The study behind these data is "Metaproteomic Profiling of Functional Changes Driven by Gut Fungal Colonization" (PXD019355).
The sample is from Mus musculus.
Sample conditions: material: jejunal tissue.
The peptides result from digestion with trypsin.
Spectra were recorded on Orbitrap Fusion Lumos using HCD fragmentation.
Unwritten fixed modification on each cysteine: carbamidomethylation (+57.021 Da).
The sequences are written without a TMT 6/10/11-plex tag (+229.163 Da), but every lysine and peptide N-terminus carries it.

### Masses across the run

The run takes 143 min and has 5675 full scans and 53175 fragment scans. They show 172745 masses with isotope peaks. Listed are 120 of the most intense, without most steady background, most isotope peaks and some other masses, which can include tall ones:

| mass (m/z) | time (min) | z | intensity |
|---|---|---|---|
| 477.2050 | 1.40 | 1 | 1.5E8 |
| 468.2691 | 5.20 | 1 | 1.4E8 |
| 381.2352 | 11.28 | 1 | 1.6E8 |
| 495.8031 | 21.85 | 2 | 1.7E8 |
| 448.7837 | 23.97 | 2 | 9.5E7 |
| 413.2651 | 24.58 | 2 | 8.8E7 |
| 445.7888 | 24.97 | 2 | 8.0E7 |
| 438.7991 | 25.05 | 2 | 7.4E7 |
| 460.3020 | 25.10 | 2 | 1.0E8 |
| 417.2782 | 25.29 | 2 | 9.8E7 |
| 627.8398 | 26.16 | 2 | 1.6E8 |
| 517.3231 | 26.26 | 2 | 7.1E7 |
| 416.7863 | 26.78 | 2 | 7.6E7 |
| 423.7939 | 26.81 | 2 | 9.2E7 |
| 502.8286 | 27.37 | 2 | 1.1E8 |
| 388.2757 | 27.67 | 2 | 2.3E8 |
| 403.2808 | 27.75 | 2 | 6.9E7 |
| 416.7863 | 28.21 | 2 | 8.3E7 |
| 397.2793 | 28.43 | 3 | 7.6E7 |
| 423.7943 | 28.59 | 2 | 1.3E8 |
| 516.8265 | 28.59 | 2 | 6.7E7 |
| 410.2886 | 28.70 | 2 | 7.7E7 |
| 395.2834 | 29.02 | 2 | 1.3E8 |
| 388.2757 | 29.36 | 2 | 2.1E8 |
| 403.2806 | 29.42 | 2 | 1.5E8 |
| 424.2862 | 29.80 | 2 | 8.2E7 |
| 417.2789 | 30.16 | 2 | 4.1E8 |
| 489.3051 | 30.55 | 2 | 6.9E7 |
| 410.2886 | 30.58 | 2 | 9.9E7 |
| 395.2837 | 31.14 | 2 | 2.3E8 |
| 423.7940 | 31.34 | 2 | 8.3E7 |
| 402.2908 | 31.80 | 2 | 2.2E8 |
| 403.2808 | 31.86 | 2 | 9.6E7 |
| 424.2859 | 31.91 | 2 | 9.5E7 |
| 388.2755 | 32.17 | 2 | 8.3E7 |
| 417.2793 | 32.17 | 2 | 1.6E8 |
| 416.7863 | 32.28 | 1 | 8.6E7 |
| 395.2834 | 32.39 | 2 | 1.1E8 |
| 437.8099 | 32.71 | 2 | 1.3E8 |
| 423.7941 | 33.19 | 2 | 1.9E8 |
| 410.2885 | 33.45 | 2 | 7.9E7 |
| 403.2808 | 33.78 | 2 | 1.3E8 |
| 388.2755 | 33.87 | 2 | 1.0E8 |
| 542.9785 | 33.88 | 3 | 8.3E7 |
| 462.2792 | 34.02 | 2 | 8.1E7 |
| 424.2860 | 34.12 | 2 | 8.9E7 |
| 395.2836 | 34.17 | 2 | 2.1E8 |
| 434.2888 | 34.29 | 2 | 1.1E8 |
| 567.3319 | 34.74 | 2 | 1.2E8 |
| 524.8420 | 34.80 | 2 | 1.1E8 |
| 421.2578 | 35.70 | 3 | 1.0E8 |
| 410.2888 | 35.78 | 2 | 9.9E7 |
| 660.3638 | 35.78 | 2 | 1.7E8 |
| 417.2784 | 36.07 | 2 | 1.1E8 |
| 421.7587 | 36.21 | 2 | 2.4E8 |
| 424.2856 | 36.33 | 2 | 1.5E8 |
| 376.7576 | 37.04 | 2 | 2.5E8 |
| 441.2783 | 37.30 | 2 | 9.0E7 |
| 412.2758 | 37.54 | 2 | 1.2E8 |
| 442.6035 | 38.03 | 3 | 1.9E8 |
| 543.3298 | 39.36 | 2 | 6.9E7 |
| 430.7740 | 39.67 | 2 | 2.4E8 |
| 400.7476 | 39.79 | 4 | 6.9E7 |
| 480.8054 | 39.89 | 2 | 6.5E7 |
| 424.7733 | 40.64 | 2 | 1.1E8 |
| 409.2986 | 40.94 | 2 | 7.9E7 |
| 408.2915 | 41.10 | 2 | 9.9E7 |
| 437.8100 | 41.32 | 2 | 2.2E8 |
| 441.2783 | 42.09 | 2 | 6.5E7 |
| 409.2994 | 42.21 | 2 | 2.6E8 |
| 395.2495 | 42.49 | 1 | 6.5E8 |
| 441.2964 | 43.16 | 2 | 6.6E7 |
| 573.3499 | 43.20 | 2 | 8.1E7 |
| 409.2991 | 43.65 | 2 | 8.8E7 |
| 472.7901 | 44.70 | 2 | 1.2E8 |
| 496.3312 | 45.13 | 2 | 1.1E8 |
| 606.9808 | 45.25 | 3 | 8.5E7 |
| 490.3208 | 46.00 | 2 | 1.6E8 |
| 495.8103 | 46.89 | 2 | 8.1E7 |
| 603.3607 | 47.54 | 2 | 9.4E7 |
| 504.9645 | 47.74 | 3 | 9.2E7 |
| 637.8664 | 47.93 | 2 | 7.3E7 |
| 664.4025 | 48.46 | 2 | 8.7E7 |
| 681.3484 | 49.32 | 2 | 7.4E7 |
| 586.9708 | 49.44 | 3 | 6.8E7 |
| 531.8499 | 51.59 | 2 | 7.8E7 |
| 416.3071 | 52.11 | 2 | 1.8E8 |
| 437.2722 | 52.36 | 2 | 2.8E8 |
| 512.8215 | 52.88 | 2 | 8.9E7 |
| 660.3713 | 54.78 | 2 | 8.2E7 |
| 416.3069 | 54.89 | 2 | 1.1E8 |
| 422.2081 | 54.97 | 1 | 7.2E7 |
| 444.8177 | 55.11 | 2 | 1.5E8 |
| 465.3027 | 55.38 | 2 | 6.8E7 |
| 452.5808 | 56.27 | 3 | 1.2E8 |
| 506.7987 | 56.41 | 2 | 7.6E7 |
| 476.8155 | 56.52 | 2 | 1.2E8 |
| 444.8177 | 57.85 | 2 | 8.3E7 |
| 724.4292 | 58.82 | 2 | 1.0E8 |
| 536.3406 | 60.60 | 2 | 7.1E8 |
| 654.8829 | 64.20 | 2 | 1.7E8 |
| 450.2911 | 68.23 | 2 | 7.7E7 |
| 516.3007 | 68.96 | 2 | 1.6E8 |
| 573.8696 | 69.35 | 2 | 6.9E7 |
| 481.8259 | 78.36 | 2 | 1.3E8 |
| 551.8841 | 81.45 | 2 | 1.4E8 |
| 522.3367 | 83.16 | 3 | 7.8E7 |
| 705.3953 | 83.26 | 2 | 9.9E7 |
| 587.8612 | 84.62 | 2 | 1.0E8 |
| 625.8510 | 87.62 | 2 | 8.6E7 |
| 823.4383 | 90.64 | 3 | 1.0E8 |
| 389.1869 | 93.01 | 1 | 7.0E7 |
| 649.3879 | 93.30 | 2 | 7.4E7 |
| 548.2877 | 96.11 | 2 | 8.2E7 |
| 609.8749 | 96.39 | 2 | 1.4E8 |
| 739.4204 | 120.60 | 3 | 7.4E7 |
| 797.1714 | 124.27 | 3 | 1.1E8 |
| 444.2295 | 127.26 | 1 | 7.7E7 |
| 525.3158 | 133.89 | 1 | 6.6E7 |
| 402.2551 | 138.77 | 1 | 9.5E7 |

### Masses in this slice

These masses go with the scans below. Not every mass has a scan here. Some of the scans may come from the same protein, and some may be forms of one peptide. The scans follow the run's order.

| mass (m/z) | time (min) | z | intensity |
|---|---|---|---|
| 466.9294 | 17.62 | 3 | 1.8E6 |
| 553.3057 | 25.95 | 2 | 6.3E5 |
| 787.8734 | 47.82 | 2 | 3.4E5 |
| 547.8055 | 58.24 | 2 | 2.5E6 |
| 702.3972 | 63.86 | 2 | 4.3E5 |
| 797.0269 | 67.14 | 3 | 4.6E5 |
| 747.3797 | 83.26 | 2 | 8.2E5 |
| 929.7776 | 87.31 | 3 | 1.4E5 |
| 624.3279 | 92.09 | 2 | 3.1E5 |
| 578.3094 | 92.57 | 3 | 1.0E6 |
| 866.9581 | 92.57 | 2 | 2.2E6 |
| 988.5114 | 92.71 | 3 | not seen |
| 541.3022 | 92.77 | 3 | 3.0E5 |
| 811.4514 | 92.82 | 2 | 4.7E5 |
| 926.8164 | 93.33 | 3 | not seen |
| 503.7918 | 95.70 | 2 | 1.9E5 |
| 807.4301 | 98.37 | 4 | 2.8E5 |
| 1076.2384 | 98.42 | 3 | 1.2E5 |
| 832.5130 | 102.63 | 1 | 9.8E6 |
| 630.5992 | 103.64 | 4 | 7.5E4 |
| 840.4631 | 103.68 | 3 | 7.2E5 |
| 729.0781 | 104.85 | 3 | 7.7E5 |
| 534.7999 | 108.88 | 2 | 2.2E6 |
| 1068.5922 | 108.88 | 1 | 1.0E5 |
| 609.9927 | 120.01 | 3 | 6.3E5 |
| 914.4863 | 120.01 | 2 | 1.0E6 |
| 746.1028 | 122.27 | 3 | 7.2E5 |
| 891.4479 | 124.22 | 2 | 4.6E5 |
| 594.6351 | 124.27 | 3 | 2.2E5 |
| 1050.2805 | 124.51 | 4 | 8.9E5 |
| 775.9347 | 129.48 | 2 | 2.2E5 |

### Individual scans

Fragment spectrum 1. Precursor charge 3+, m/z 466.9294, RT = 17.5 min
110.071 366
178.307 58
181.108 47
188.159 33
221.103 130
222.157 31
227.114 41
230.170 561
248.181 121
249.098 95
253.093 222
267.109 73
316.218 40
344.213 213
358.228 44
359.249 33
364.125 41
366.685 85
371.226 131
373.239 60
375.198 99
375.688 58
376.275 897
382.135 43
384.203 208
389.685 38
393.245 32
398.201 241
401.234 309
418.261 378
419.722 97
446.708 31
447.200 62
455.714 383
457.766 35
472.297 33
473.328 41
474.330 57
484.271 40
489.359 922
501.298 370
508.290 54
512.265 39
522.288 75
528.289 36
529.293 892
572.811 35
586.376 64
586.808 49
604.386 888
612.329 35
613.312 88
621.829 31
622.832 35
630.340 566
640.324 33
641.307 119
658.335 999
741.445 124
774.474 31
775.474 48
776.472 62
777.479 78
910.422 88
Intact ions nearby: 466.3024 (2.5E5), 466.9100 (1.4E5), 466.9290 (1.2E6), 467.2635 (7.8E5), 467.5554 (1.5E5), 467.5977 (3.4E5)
Matched peaks: 110.071 is imm. H, 230.170 is whole tag, 249.098 is int. EH-H2O, 253.093 is int. HD, 267.109 is int. EH, 316.218 is a1, 344.213 is b1, 359.249 is y1-NH3, 364.125 is int. EHD-H2O, 371.226 is y4++, 373.239 is a2, 376.275 is y1, 382.135 is int. EHD, 389.685 is b5-NH3++, 398.201 is b5++, 401.234 is b2, 446.708 is b6-H2O++, 447.200 is b6-NH3++, 455.714 is b6++, 489.359 is y2, 501.298 is a3, 528.289 is y7++, 529.293 is b3, 586.376 is y3-H2O, 604.386 is y3, 630.340 is a4, 640.324 is b4-H2O, 641.307 is b4-NH3, 658.335 is b4, 741.445 is y4, 910.422 is b6
Candidates:
1. NGQEHDIK (confidence 99%)

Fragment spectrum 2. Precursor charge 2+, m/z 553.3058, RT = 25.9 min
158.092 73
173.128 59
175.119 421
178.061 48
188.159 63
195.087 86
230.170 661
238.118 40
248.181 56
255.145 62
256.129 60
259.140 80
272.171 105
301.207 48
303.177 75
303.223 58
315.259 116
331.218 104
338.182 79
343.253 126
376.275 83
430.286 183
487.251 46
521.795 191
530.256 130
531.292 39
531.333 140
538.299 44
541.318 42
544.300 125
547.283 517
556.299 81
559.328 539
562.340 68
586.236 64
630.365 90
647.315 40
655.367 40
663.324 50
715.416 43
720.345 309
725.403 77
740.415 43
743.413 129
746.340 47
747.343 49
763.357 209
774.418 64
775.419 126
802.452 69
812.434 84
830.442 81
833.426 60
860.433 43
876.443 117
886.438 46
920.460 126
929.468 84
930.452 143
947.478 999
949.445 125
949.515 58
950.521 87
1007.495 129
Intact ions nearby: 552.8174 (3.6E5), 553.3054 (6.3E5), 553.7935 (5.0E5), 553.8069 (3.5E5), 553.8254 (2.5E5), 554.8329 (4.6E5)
Matched peaks: 158.092 is y1-NH3, 175.119 is y1, 230.170 is whole tag, 259.140 is y2-NH3, 315.259 is a1, 343.253 is b1, 430.286 is b2, 530.256 is y5-NH3, 531.333 is a3, 541.318 is b3-H2O, 544.300 is p-H2O++, 547.283 is y5, 559.328 is b3, 715.416 is a5, 725.403 is b5-H2O, 743.413 is b5, 763.357 is y7, 802.452 is a6, 812.434 is b6-H2O, 830.442 is b6
Candidates:
1. LSEPSSTR (confidence 99%)

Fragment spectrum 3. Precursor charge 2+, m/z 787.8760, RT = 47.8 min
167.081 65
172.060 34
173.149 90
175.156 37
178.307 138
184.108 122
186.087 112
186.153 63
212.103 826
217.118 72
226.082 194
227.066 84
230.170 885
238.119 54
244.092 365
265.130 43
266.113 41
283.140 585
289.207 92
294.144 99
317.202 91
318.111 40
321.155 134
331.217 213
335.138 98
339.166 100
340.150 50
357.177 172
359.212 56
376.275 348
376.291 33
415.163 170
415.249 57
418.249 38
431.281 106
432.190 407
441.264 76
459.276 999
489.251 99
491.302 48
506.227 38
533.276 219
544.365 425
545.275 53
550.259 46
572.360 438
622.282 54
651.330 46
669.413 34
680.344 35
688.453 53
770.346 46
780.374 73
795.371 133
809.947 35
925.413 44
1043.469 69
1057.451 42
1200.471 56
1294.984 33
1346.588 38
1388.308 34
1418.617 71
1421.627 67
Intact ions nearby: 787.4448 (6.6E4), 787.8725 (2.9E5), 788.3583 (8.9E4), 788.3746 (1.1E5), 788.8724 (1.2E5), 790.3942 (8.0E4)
Matched peaks: 230.170 is whole tag, 289.207 is a1, 317.202 is b1, 376.275 is y1, 418.249 is b2, 491.302 is y2, 533.276 is b3, 651.330 is y3, 680.344 is b4, 780.374 is y4, 795.371 is b5
Candidates:
1. STDFDECDK (confidence 90%)

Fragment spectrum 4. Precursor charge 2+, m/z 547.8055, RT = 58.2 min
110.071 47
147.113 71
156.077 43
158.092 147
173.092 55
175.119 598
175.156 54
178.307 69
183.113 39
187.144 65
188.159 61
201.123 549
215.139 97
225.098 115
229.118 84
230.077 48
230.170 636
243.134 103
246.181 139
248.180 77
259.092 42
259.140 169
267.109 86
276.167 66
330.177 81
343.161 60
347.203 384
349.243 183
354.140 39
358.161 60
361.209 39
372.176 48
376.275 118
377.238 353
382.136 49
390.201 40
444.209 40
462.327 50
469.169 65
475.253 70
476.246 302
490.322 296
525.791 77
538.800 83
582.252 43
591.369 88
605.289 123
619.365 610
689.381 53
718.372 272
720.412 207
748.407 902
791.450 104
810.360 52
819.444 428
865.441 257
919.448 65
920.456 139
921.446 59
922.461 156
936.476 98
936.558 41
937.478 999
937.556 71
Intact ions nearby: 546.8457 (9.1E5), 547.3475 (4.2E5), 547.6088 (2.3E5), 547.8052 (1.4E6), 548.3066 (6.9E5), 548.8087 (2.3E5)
Matched peaks: 158.092 is y1-NH3, 173.092 is int. AT, 175.119 is y1, 215.139 is int. LE-CO, 230.170 is whole tag, 243.134 is int. LE, 259.092 is int. EE, 259.140 is y2-NH3, 276.167 is y2, 330.177 is y3-NH3, 347.203 is y3, 349.243 is a1, 372.176 is int. LEE, 377.238 is b1, 462.327 is a2, 476.246 is y4, 490.322 is b2, 538.800 is p-H2O++, 591.369 is a3, 605.289 is y5, 619.365 is b3, 718.372 is y6, 720.412 is a4, 748.407 is b4, 791.450 is a5, 819.444 is b5
Candidates:
1. FLEEATR (confidence 99%)

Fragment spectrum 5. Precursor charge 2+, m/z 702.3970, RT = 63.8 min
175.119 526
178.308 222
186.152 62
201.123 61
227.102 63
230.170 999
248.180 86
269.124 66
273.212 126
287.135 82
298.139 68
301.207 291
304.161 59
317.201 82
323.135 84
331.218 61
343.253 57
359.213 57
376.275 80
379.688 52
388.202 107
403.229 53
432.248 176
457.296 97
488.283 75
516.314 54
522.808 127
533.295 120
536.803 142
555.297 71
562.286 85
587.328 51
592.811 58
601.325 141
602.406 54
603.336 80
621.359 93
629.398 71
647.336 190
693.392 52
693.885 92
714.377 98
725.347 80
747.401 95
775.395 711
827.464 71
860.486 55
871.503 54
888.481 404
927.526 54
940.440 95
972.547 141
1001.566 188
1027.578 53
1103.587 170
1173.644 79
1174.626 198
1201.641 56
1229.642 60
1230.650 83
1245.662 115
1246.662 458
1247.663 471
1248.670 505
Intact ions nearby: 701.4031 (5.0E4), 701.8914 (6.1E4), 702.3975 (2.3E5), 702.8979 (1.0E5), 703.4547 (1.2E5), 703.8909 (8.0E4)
Matched peaks: 175.119 is y1, 230.170 is whole tag, 273.212 is a1, 287.135 is y2-NH3, 301.207 is b1, 304.161 is y2, 403.229 is y3, 432.248 is b2, 516.314 is y4, 533.295 is b3, 629.398 is y5, 647.336 is b4, 693.392 is p-H2O++, 693.885 is p-NH3++, 747.401 is a5, 775.395 is b5, 860.486 is a6, 871.503 is y7, 888.481 is b6, 972.547 is y8, 1001.566 is b7, 1103.587 is y9
Candidates:
1. AMTNQILVER (confidence 99%)

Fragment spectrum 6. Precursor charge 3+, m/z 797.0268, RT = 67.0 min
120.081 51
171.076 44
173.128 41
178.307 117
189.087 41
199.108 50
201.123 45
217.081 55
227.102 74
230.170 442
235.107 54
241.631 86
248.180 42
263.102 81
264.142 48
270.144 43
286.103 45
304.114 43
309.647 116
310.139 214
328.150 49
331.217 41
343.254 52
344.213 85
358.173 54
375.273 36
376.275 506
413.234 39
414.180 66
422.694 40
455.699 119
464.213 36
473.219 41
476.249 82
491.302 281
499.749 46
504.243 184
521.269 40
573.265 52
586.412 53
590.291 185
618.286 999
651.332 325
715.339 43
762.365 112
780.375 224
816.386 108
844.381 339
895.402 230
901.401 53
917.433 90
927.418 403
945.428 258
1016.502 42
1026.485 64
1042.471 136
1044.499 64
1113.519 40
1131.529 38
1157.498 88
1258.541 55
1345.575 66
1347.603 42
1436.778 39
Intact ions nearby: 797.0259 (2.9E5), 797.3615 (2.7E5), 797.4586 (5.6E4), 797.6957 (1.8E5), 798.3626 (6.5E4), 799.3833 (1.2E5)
Compared with scan 3, this peptide measures about 814.32 Da heavier. Shared peaks include scan 3's y1, y2, y3 and y4. Shifted by that mass: that scan's b1 to 1131.529 (b8 here), b3 to 1347.603 (b10 here).
Matched peaks: 120.081 is imm. F, 171.076 is int. ST-H2O, 173.128 is int. TV-CO, 189.087 is int. ST, 199.108 is int. PE-CO, 201.123 is int. TV, 217.081 is int. TD, 227.102 is int. PE, 230.170 is whole tag, 235.107 is int. DF-CO, 263.102 is int. DF, 286.103 is int. STD-H2O, 304.114 is int. STD, 310.139 is int. PET-H2O, 328.150 is int. PET, 344.213 is b1, 376.275 is y1, 476.249 is a2, 491.302 is y2, 504.243 is b2, 590.291 is a3, 618.286 is b3, 651.332 is y3, 715.339 is b4, 762.365 is y4-H2O, 780.375 is y4, 816.386 is a5, 844.381 is b5, 895.402 is y5, 917.433 is a6, 927.418 is b6-H2O, 945.428 is b6, 1016.502 is a7, 1026.485 is b7-H2O, 1042.471 is y6, 1044.499 is b7, 1113.519 is b8-H2O, 1131.529 is b8, 1157.498 is y7, 1258.541 is y8, 1345.575 is y9, 1347.603 is b10
Candidates:
1. NCNPETVSTDFDECDK (confidence 99%)

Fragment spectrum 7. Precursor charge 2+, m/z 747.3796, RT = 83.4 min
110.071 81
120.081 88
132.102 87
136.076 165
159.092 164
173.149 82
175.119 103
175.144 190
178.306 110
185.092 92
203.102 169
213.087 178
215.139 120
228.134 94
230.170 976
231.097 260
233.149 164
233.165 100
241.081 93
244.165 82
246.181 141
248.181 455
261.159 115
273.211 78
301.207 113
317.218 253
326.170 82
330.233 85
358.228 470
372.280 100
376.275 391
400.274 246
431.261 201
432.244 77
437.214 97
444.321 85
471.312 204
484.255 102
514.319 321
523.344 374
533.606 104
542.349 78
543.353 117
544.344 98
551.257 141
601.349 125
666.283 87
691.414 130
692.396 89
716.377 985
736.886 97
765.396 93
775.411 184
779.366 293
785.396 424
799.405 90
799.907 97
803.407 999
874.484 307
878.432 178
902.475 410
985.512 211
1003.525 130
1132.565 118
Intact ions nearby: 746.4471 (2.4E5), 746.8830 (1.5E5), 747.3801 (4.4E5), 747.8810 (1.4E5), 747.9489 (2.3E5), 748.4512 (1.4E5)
Matched peaks: 132.102 is y1, 215.139 is y2-H2O, 230.170 is whole tag, 233.149 is y2, 372.280 is a2, 400.274 is b2, 514.319 is b3, 601.349 is b4, 716.377 is b5, 775.411 is a6, 785.396 is b6-H2O, 803.407 is b6, 874.484 is a7, 902.475 is b7, 985.512 is b8-H2O, 1003.525 is b8, 1132.565 is b9
Candidates:
1. GLNSDSVTEETL (confidence 99%)

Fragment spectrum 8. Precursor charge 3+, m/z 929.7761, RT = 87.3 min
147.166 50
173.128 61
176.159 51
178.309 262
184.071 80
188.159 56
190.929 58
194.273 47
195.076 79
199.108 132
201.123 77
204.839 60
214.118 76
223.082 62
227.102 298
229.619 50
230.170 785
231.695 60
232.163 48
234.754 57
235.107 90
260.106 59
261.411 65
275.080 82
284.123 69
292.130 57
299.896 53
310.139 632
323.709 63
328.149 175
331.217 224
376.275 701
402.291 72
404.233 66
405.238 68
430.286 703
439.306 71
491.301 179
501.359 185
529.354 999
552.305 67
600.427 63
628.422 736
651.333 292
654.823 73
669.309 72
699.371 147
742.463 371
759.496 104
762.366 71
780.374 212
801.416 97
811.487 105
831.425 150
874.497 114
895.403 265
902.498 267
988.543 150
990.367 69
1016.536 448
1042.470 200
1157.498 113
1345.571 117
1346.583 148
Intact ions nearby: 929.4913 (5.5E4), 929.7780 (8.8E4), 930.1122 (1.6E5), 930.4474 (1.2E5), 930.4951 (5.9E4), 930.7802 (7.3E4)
Against scan 6, the neutral mass is about 398.25 Da heavier. Shared peaks include scan 6's y1, y2, y3, y4, y5, y6, y7 and y9. Shifted by that mass: that scan's b1 to 742.463 (b5 here), b2 to 902.498 (b6 here), b3 to 1016.536 (b7 here).
Matched peaks: 173.128 is int. TV-CO, 199.108 is int. PE-CO, 201.123 is int. TV, 214.118 is int. VN, 227.102 is int. PE, 230.170 is whole tag, 275.080 is int. NC, 310.139 is int. PET-H2O, 328.149 is int. PET, 331.217 is b1, 376.275 is y1, 402.291 is a2, 430.286 is b2, 491.301 is y2, 501.359 is a3, 529.354 is b3, 600.427 is a4, 628.422 is b4, 651.333 is y3, 742.463 is b5, 762.366 is y4-H2O, 780.374 is y4, 874.497 is a6, 895.403 is y5, 902.498 is b6, 988.543 is a7, 1016.536 is b7, 1042.470 is y6, 1157.498 is y7, 1345.571 is y9, 1346.583 is y9 iso1
Candidates:
1. TVVVNCNPETVSTDFDECDK (confidence 99%)

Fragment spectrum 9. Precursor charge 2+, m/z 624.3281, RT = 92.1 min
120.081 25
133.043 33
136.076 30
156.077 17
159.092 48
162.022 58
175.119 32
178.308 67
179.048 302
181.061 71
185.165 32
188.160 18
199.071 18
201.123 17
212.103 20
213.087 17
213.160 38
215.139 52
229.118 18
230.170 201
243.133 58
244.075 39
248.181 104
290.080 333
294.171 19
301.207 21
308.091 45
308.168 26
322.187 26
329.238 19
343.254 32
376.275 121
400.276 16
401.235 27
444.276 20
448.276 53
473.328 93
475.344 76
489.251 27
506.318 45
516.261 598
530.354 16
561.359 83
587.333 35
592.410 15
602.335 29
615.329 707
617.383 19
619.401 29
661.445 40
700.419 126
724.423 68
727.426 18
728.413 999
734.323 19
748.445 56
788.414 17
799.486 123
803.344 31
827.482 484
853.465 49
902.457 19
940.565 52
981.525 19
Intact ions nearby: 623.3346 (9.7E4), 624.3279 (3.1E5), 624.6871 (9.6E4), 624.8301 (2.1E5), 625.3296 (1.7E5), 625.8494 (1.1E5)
Matched peaks: 133.043 is imm. C(cam), 179.048 is y1, 185.165 is int. VL-CO, 213.160 is int. VL, 215.139 is int. IE-CO, 230.170 is whole tag, 243.133 is int. IE, 290.080 is y2-H2O, 308.091 is y2, 401.235 is b2, 516.261 is b3, 587.333 is a4, 615.329 is b4, 700.419 is a5, 728.413 is b5, 799.486 is a6, 827.482 is b6, 940.565 is b7
Candidates:
1. GNDVLVIEC (confidence 99%)

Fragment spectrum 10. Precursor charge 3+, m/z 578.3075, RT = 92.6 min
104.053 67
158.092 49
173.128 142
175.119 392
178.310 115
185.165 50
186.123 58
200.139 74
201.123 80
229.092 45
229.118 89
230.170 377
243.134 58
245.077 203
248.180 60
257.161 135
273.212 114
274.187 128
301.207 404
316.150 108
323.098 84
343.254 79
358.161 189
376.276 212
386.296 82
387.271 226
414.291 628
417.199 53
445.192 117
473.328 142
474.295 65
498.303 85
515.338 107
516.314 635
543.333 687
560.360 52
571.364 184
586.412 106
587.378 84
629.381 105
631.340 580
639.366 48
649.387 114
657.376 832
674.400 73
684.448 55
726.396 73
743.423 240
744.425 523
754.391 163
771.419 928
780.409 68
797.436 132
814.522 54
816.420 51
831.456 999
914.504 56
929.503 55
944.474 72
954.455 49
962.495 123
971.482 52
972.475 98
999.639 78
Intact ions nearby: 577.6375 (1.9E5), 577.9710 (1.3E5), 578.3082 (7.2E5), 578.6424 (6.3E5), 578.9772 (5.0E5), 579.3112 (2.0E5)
Matched peaks: 104.053 is imm. M, 158.092 is y1-NH3, 173.128 is int. SL-CO, 175.119 is y1, 201.123 is int. SL, 229.092 is int. NN, 229.118 is int. LD, 230.170 is whole tag, 243.134 is int. LE, 245.077 is int. DE, 257.161 is y2-NH3, 273.212 is a1, 274.187 is y2, 301.207 is b1, 316.150 is int. SLD, 358.161 is int. LDE, 386.296 is a2, 387.271 is y3, 414.291 is b2, 445.192 is int. SLDE, 498.303 is y4-H2O, 515.338 is a3, 516.314 is y4, 543.333 is b3, 629.381 is a4, 631.340 is y5, 639.366 is b4-H2O, 657.376 is b4, 743.423 is a5, 744.425 is y6, 754.391 is b5-NH3, 771.419 is b5, 831.456 is y7, 962.495 is y8, 971.482 is b7-H2O
Candidates:
1. ALENNMSLDEIVR (confidence 99%)

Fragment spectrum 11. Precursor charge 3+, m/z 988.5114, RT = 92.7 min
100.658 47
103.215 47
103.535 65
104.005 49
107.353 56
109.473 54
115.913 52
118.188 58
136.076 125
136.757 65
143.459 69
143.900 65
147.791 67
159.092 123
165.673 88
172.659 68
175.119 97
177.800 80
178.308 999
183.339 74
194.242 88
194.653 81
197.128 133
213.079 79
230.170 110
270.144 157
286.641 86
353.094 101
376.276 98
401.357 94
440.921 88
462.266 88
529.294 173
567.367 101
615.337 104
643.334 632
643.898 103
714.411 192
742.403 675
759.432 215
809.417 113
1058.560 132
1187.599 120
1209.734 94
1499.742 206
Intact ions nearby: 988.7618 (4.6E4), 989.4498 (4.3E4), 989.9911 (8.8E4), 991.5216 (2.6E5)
Matched peaks: 159.092 is imm. W, 175.119 is y1, 230.170 is whole tag, 270.144 is int. PAT, 462.266 is y4, 529.294 is b3, 615.337 is a4, 643.334 is b4, 714.411 is a5, 742.403 is b5, 759.432 is y7, 1058.560 is y10, 1187.599 is y11, 1499.742 is y14
Candidates:
1. NANNVPATPVAWPSQEGQNPSLSSIR (confidence 90%)

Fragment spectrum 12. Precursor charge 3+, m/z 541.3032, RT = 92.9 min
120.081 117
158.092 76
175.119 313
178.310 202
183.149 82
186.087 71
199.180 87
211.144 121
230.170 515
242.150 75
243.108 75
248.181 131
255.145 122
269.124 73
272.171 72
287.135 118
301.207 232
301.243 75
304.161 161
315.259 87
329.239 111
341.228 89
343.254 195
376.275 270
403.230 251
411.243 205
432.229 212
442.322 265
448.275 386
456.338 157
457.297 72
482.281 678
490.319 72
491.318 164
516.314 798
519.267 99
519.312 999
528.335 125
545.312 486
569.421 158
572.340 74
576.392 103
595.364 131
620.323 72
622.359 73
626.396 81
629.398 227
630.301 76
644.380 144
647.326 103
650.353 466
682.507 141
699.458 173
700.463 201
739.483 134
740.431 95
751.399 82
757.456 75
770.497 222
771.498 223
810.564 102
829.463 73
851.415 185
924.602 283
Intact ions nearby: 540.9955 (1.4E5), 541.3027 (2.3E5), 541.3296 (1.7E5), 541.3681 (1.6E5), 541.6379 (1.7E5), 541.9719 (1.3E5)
Against scan 5, this peptide measures about 218.11 Da heavier. Recurring here: scan 5's b1, y1, y2, y3, y4 and y5. Moved by the same mass: that scan's b2 to 650.353 (b4 here), b3 to 751.399 (b5 here).
Matched peaks: 120.081 is imm. F, 158.092 is y1-NH3, 175.119 is y1, 230.170 is whole tag, 287.135 is y2-NH3, 301.207 is b1, 304.161 is y2, 403.230 is y3, 448.275 is b2, 491.318 is a3, 516.314 is y4, 519.312 is b3, 622.359 is a4, 629.398 is y5, 650.353 is b4, 740.431 is y6-NH3, 751.399 is b5, 757.456 is y6
Candidates:
1. AFAMTNQILVER (confidence 99%)

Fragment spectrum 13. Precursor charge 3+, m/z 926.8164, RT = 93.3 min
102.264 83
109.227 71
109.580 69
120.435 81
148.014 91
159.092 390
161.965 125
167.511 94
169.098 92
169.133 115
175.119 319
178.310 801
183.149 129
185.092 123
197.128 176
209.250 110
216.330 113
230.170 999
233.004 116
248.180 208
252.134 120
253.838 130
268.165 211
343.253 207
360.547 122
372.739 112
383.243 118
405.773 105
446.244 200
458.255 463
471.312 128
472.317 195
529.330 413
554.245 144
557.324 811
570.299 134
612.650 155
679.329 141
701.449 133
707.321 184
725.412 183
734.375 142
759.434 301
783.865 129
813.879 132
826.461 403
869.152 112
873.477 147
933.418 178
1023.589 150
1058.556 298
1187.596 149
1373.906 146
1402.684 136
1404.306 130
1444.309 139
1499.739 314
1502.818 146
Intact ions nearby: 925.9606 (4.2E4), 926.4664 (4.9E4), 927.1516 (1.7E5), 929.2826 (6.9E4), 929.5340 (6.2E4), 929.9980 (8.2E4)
Compared with scan 11, the neutral mass is about 185.09 Da lighter. Recurring here: that scan's y1, y7, y10, y11 and y14. Moved by the same mass: that scan's b4 to 458.255 (b2 here), b5 to 557.324 (b3 here).
Matched peaks: 159.092 is imm. W, 175.119 is y1, 230.170 is whole tag, 268.165 is int. VPA, 458.255 is b2, 529.330 is a3, 557.324 is b3, 725.412 is b5, 759.434 is y7, 826.461 is b6, 873.477 is y8, 1058.556 is y10, 1187.596 is y11, 1402.684 is y13, 1499.739 is y14
Candidates:
1. NNVPATPVAWPSQEGQNPSLSSIR (confidence 90%)

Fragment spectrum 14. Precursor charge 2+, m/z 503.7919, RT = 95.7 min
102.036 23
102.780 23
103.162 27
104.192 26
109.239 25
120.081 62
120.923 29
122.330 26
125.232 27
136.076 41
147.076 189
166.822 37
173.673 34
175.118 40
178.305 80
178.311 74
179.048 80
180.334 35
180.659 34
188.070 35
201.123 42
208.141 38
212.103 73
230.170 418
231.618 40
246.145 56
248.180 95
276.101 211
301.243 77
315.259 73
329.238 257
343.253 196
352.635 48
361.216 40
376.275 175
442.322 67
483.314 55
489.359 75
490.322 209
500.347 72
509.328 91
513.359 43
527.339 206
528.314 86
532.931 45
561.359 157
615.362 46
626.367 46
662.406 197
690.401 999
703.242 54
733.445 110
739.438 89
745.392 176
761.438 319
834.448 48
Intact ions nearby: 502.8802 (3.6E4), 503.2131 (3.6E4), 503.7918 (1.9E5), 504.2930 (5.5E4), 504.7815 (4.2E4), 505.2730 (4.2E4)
Matched peaks: 120.081 is imm. F, 147.076 is y1, 230.170 is whole tag, 246.145 is y2, 315.259 is a1, 343.253 is b1, 490.322 is b2, 561.359 is b3, 662.406 is a4, 690.401 is b4, 733.445 is a5, 761.438 is b5
Candidates:
1. LFAEAVQ (confidence 95%)

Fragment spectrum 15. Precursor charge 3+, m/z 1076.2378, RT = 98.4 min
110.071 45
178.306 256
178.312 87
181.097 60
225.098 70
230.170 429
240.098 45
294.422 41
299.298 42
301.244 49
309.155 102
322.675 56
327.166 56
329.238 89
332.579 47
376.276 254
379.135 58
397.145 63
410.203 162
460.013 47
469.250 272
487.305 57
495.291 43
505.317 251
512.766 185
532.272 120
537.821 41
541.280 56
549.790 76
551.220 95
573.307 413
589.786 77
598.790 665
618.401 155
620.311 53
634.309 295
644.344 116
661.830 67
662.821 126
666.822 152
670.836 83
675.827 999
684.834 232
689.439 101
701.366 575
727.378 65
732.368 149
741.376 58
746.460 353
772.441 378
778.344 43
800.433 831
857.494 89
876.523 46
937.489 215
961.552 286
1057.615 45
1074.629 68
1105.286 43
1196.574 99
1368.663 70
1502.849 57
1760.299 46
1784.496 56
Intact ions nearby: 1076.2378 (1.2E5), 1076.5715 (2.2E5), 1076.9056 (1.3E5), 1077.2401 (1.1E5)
Matched peaks: 110.071 is imm. H, 225.098 is int. HS, 230.170 is whole tag, 301.244 is a1, 309.155 is int. PTQ-H2O, 327.166 is int. PTQ, 329.238 is b1, 376.276 is y1, 397.145 is int. HSGD, 469.250 is b7++, 487.305 is y2-H2O, 505.317 is y2, 512.766 is b8++, 532.272 is b9-H2O++, 537.821 is y8++, 541.280 is b9++, 573.307 is b3, 589.786 is b10-H2O++, 598.790 is b10++, 618.401 is y3, 634.309 is b11++, 644.344 is b4, 675.827 is b12-H2O++, 684.834 is b12++, 689.439 is y4, 701.366 is b5, 732.368 is b13-H2O++, 741.376 is b13++, 746.460 is y5, 772.441 is a6, 800.433 is b6, 857.494 is y6-NH3, 937.489 is b7, 961.552 is y7, 1057.615 is y8-NH3, 1074.629 is y8, 1196.574 is b10, 1368.663 is b12
Candidates:
1. VEDAGVHSGDATLMLPTQTISQGAIEK (confidence 99%)

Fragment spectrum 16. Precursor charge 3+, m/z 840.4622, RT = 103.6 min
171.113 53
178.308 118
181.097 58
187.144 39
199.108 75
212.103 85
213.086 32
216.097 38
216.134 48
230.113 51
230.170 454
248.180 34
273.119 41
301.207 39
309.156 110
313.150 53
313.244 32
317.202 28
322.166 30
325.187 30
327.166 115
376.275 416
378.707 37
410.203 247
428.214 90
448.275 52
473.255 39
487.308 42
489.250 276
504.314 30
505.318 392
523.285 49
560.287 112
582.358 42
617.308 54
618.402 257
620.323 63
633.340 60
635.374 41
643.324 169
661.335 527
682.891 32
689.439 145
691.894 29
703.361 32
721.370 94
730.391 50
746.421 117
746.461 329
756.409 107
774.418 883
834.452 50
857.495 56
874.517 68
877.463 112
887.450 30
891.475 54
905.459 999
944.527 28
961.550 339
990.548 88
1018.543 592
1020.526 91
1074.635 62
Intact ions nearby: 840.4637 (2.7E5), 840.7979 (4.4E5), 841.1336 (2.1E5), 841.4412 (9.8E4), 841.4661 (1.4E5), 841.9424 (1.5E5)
Compared with scan 15, this peptide measures about 707.33 Da lighter. Recurring here: scan 15's y1, y2, y3, y4, y5, y7 and y8. Shifted by that mass: that scan's b10 to 489.250 (b3 here), b12 to 661.335 (b5 here).
Matched peaks: 171.113 is int. PT-CO, 181.097 is int. PT-H2O, 199.108 is int. PT, 212.103 is int. TQ-H2O, 216.097 is int. SQ, 230.113 is int. TQ, 230.170 is whole tag, 273.119 is int. SQG, 309.156 is int. PTQ-H2O, 317.202 is b1, 327.166 is int. PTQ, 376.275 is y1, 428.214 is int. PTQT, 487.308 is y2-H2O, 489.250 is b3, 505.318 is y2, 560.287 is b4, 618.402 is y3, 633.340 is a5, 643.324 is b5-H2O, 661.335 is b5, 689.439 is y4, 746.421 is a6, 746.461 is y5, 756.409 is b6-H2O, 774.418 is b6, 834.452 is p-H2O+++, 857.495 is y6-NH3, 874.517 is y6, 877.463 is a7, 887.450 is b7-H2O, 905.459 is b7, 944.527 is y7-NH3, 961.550 is y7, 990.548 is a8, 1018.543 is b8, 1074.635 is y8
Candidates:
1. SGDATLMLPTQTISQGAIEK (confidence 99%)

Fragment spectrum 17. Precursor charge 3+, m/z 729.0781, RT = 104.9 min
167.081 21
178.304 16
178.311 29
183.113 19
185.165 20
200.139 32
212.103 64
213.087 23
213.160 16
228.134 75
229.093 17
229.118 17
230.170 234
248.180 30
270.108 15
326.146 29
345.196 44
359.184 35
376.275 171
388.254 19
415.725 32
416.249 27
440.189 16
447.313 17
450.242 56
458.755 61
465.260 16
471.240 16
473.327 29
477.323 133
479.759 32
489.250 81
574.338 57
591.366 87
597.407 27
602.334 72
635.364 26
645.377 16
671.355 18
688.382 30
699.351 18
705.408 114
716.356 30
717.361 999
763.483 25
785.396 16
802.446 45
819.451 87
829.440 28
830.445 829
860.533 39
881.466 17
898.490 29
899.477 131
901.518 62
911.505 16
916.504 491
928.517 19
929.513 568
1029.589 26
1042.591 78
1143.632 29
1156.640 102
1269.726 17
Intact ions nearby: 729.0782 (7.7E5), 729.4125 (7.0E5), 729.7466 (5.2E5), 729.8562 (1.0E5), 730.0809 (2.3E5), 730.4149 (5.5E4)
Matched peaks: 185.165 is int. LV-CO, 200.139 is int. IN-CO, 212.103 is int. PN, 213.160 is int. LV, 228.134 is int. IN, 229.093 is int. NN, 229.118 is int. ID, 230.170 is whole tag, 326.146 is int. PNN, 345.196 is b1, 376.275 is y1, 440.189 is int. PNNN, 450.242 is y6-NH3++, 458.755 is y6++, 471.240 is b3-H2O, 477.323 is y2, 489.250 is b3, 574.338 is y3-NH3, 591.366 is y3, 602.334 is b4, 688.382 is y4-NH3, 699.351 is b5-H2O, 705.408 is y4, 717.361 is b5, 802.446 is a6, 819.451 is y5, 830.445 is b6, 898.490 is y6-H2O, 899.477 is y6-NH3, 901.518 is a7, 911.505 is b7-H2O, 916.504 is y6, 929.513 is b7, 1029.589 is y7, 1042.591 is b8, 1143.632 is y8, 1156.640 is b9, 1269.726 is b10
Candidates:
1. DGSIDLVINLPNNNTK (confidence 99%)

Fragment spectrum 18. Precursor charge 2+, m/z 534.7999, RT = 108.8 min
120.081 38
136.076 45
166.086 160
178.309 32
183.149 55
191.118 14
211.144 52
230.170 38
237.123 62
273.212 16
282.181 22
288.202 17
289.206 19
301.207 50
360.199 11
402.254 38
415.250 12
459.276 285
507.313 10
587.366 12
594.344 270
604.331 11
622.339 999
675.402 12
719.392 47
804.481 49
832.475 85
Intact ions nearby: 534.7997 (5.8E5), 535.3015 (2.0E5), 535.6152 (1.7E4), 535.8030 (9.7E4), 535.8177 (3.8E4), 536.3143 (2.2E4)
Matched peaks: 120.081 is imm. F, 136.076 is imm. Y, 166.086 is y1, 183.149 is int. PL-CO, 211.144 is int. PL, 230.170 is whole tag, 237.123 is y2, 273.212 is a1, 282.181 is int. PLA, 301.207 is b1, 402.254 is b2, 459.276 is b3, 594.344 is a4, 604.331 is b4-H2O, 622.339 is b4, 719.392 is b5, 804.481 is a6, 832.475 is b6
Candidates:
1. ATGYPLAF (confidence 99%)

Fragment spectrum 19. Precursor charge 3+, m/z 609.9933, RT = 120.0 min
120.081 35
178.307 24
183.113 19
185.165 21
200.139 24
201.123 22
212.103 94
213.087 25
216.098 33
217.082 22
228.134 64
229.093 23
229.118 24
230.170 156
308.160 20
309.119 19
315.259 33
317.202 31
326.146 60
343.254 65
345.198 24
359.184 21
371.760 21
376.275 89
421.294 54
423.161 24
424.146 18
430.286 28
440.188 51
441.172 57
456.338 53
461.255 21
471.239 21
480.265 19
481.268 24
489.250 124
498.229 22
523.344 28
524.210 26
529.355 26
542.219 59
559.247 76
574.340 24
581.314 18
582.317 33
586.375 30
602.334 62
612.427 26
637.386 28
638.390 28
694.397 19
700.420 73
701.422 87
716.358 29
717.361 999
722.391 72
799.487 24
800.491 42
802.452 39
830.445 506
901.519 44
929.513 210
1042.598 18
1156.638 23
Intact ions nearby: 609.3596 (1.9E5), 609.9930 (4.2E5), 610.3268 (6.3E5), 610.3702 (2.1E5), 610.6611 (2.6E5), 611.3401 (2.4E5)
Against scan 17, this peptide measures about 357.25 Da lighter. Shared peaks include that scan's b1, b3, b4, b5, b6, b7, b8 and b9. Moved by the same mass: scan 17's y6 to 559.247 (y5 here).
Matched peaks: 183.113 is int. SI-H2O, 200.139 is int. IN-CO, 201.123 is int. SI, 212.103 is int. PN, 216.098 is y2-H2O, 217.082 is y2-NH3, 228.134 is int. IN, 229.093 is int. NN, 229.118 is int. ID, 230.170 is whole tag, 317.202 is a1, 326.146 is int. PNN, 345.198 is b1, 440.188 is int. PNNN, 461.255 is a3, 471.239 is b3-H2O, 489.250 is b3, 542.219 is y5-NH3, 559.247 is y5, 574.340 is a4, 602.334 is b4, 717.361 is b5, 802.452 is a6, 830.445 is b6, 901.519 is a7, 929.513 is b7, 1042.598 is b8, 1156.638 is b9
Candidates:
1. DGSIDLVINLPNNNT (confidence 99%)

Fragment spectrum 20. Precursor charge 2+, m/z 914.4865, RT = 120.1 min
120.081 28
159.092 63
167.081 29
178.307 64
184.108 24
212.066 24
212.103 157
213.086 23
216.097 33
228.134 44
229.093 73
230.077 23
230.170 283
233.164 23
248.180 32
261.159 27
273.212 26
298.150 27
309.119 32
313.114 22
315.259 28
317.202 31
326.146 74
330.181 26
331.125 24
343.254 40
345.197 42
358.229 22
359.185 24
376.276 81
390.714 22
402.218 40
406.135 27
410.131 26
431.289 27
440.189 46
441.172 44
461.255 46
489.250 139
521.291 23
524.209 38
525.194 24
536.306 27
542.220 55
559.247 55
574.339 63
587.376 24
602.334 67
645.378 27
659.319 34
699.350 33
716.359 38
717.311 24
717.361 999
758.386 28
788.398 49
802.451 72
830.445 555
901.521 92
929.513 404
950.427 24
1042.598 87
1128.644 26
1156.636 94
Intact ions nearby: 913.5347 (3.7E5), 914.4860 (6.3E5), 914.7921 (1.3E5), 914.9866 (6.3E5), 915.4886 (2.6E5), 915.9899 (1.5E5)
The same neutral mass as scan 19, at another charge and at about the same time. Shared peaks include that scan's b3, b4, b5, b6, b7, b8, b9 and y5.
Matched peaks: 184.108 is int. PN-CO, 212.103 is int. PN, 216.097 is y2-H2O, 228.134 is int. IN, 229.093 is int. NN, 230.170 is whole tag, 317.202 is a1, 326.146 is int. PNN, 331.125 is y3-NH3, 345.197 is b1, 402.218 is b2, 440.189 is int. PNNN, 461.255 is a3, 489.250 is b3, 542.220 is y5-NH3, 559.247 is y5, 574.339 is a4, 602.334 is b4, 699.350 is b5-H2O, 717.361 is b5, 802.451 is a6, 830.445 is b6, 901.521 is a7, 929.513 is b7, 1042.598 is b8, 1128.644 is a9, 1156.636 is b9
Candidates:
1. DGSIDLVINLPNNNT (confidence 99%)

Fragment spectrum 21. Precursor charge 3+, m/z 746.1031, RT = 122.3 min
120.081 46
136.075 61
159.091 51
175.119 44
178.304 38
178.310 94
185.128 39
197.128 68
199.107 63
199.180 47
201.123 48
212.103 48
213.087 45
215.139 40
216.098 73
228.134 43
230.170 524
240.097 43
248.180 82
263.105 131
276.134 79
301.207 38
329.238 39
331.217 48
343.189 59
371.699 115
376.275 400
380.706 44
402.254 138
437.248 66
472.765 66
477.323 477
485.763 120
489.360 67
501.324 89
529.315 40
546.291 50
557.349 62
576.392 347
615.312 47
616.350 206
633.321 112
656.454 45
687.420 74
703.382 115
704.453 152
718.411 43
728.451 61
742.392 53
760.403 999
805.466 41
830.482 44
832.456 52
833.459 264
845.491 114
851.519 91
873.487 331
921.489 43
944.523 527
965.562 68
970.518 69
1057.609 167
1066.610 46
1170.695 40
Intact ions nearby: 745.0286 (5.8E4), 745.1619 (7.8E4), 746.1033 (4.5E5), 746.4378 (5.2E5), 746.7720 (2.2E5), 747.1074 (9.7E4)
Matched peaks: 120.081 is imm. F, 185.128 is int. IA, 197.128 is int. LT-H2O, 201.123 is int. VT, 215.139 is int. LT, 216.098 is int. TN, 228.134 is int. QV, 230.170 is whole tag, 276.134 is int. FQ, 331.217 is b1, 376.275 is y1, 402.254 is b2, 477.323 is y2, 501.324 is b3, 576.392 is y3, 616.350 is b4, 687.420 is y4-NH3, 703.382 is b5, 704.453 is y4, 742.392 is b6-H2O, 760.403 is b6, 845.491 is a7, 851.519 is y5, 873.487 is b7, 944.523 is b8, 965.562 is y6, 1057.609 is b9, 1066.610 is y7, 1170.695 is b10
Candidates:
1. TAVDSGIALLTNFQVTK (confidence 99%)

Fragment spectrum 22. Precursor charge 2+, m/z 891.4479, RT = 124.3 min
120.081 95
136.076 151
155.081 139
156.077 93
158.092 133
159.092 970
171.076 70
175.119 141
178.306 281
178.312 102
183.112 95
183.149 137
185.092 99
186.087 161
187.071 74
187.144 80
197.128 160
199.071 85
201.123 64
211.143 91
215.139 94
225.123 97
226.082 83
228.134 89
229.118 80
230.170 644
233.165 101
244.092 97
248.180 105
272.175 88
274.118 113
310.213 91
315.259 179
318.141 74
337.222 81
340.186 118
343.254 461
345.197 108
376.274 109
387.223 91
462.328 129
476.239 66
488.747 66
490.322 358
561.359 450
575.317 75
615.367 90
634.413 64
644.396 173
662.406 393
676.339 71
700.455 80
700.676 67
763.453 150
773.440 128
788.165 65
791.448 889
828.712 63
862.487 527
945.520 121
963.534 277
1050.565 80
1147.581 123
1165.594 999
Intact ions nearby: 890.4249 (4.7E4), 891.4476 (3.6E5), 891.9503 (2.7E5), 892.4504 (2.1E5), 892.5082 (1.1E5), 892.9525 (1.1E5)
Matched peaks: 120.081 is imm. F, 159.092 is imm. W, 186.087 is y2-H2O, 187.071 is y2-NH3, 228.134 is int. LN, 230.170 is whole tag, 315.259 is a1, 318.141 is y3, 343.254 is b1, 462.328 is a2, 490.322 is b2, 561.359 is b3, 634.413 is a4, 644.396 is b4-H2O, 662.406 is b4, 763.453 is a5, 773.440 is b5-H2O, 791.448 is b5, 862.487 is b6, 945.520 is b7-H2O, 963.534 is b7, 1050.565 is b8, 1147.581 is b9-H2O, 1165.594 is b9
Candidates:
1. LFATEATSDWLNAN (confidence 99%)

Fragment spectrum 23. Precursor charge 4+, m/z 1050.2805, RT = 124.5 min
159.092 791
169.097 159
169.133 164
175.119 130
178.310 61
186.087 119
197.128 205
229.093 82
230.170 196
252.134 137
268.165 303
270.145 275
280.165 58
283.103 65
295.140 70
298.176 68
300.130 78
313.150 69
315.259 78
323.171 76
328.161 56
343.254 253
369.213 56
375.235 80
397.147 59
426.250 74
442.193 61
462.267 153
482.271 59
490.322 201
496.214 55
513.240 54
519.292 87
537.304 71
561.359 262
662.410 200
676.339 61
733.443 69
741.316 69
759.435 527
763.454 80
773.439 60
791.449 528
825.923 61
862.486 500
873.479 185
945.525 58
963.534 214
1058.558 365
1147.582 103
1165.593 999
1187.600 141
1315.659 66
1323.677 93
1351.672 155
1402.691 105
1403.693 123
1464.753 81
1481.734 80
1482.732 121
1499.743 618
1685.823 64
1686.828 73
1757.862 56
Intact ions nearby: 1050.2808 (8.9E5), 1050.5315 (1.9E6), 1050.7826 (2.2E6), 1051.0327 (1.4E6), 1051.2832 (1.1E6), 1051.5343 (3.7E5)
Compared with scan 11, the neutral mass is about 1234.58 Da heavier. Recurring here: scan 11's y1, y4, y7, y10, y11 and y14.
Matched peaks: 159.092 is imm. W, 169.097 is int. PA, 169.133 is int. VP-CO, 175.119 is y1, 186.087 is int. NA, 197.128 is int. VP, 229.093 is int. NN, 230.170 is whole tag, 252.134 is int. PAT-H2O, 268.165 is int. VPA, 270.145 is int. PAT, 280.165 is int. TPV-H2O, 295.140 is int. PSQ-H2O, 298.176 is int. TPV, 300.130 is int. NAN, 313.150 is int. PSQ, 315.259 is a1, 328.161 is int. NNV, 343.254 is b1, 369.213 is int. VPAT, 375.235 is y3, 442.193 is int. PSQE, 462.267 is y4, 490.322 is b2, 537.304 is int. PATPVA, 561.359 is b3, 662.410 is b4, 759.435 is y7, 763.454 is a5, 773.439 is b5-H2O, 791.449 is b5, 862.486 is b6, 873.479 is y8, 945.525 is b7-H2O, 963.534 is b7, 1058.558 is y10, 1147.582 is b9-H2O, 1165.593 is b9, 1187.600 is y11, 1315.659 is y12, 1323.677 is a10, 1351.672 is b10, 1402.691 is y13, 1403.693 is y13 iso1, 1464.753 is b11, 1481.734 is y14-H2O, 1482.732 is y14-H2O iso1, 1499.743 is y14, 1685.823 is y15, 1686.828 is y15 iso1
Candidates:
1. LFATEATSDWLNANNVPATPVAWPSQEGQNPSLSSIR (confidence 99%)

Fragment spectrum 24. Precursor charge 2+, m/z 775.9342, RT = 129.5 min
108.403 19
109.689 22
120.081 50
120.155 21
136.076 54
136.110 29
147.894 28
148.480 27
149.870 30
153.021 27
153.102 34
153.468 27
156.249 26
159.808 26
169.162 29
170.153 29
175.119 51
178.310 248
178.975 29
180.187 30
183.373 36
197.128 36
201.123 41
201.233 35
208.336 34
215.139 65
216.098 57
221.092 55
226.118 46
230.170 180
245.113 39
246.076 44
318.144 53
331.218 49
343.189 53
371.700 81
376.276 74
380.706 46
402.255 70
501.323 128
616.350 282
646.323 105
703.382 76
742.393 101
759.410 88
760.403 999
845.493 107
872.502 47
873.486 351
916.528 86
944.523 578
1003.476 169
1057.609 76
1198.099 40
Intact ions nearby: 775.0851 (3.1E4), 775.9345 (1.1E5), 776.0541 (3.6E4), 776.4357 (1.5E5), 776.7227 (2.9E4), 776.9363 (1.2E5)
Relative to scan 21, this peptide measures about 685.43 Da lighter. Recurring here: scan 21's b2, b3, b4, b5, b6, b7, b8 and b9.
Matched peaks: 120.081 is imm. F, 197.128 is int. LT-H2O, 215.139 is int. LT, 216.098 is int. TN, 230.170 is whole tag, 331.218 is b1, 402.255 is b2, 501.323 is b3, 616.350 is b4, 703.382 is b5, 742.393 is b6-H2O, 760.403 is b6, 845.493 is a7, 873.486 is b7, 916.528 is a8, 944.523 is b8, 1057.609 is b9
Candidates:
1. TAVDSGIALLTNF (confidence 99%)

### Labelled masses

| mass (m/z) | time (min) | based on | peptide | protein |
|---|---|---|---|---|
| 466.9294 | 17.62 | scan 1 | NGQEHDIK | Cps1 |
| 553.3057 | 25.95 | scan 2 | LSEPSSTR | Cps1 |
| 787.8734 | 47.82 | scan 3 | STDFDECDK | Cps1 |
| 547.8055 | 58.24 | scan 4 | FLEEATR | Cps1 |
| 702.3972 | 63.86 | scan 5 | AMTNQILVER | Cps1 |
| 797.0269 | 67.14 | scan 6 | NCNPETVSTDFDECDK | Cps1 |
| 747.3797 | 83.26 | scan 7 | GLNSDSVTEETL | Cps1 |
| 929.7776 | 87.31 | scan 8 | TVVVNCNPETVSTDFDECDK | Cps1 |
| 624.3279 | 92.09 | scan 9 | GNDVLVIEC | Cps1 |
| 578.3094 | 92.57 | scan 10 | ALENNMSLDEIVR | Cps1 |
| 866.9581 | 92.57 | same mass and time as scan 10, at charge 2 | ALENNMSLDEIVR | Cps1 |
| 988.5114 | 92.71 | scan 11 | NANNVPATPVAWPSQEGQNPSLSSIR | Cps1 |
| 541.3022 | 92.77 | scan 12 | AFAMTNQILVER | Cps1 |
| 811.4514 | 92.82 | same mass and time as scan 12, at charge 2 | AFAMTNQILVER | Cps1 |
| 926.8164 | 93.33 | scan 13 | NNVPATPVAWPSQEGQNPSLSSIR | Cps1 |
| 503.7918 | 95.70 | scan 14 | LFAEAVQ | Cps1 |
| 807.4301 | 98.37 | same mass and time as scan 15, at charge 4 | VEDAGVHSGDATLMLPTQTISQGAIEK | Cps1 |
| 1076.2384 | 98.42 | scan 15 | VEDAGVHSGDATLMLPTQTISQGAIEK | Cps1 |
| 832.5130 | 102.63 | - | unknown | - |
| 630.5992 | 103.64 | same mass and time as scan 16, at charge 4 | SGDATLMLPTQTISQGAIEK | Cps1 |
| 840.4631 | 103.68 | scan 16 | SGDATLMLPTQTISQGAIEK | Cps1 |
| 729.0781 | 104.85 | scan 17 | DGSIDLVINLPNNNTK | Cps1 |
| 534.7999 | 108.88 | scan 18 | ATGYPLAF | Cps1 |
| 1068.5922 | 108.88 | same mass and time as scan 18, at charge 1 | ATGYPLAF | Cps1 |
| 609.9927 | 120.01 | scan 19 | DGSIDLVINLPNNNT | Cps1 |
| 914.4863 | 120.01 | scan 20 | DGSIDLVINLPNNNT | Cps1 |
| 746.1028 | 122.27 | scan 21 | TAVDSGIALLTNFQVTK | Cps1 |
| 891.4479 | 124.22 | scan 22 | LFATEATSDWLNAN | Cps1 |
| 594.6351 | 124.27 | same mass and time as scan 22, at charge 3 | LFATEATSDWLNAN | Cps1 |
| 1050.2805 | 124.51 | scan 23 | LFATEATSDWLNANNVPATPVAWPSQEGQNPSLSSIR | Cps1 |
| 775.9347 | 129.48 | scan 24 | TAVDSGIALLTNF | Cps1 |

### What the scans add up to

- Scans 1, 2, 3, 4, 5, 6, 7, 8, 9, 10, 11, 12, 13, 14, 15, 16, 17, 18, 19, 20, 21, 22, 23 and 24: 23 peptides of Carbamoyl-phosphate synthase [ammonia], mitochondrial (Cps1, Q8C196). These scans cover residues 613-624, 729-736, 843-850, 857-869, 893-904, 963-970, 1010-1029, 1151-1157, 1196-1222, 1248-1256, 1388-1424, 1429-1444 and 1455-1478 of its 1500 residues.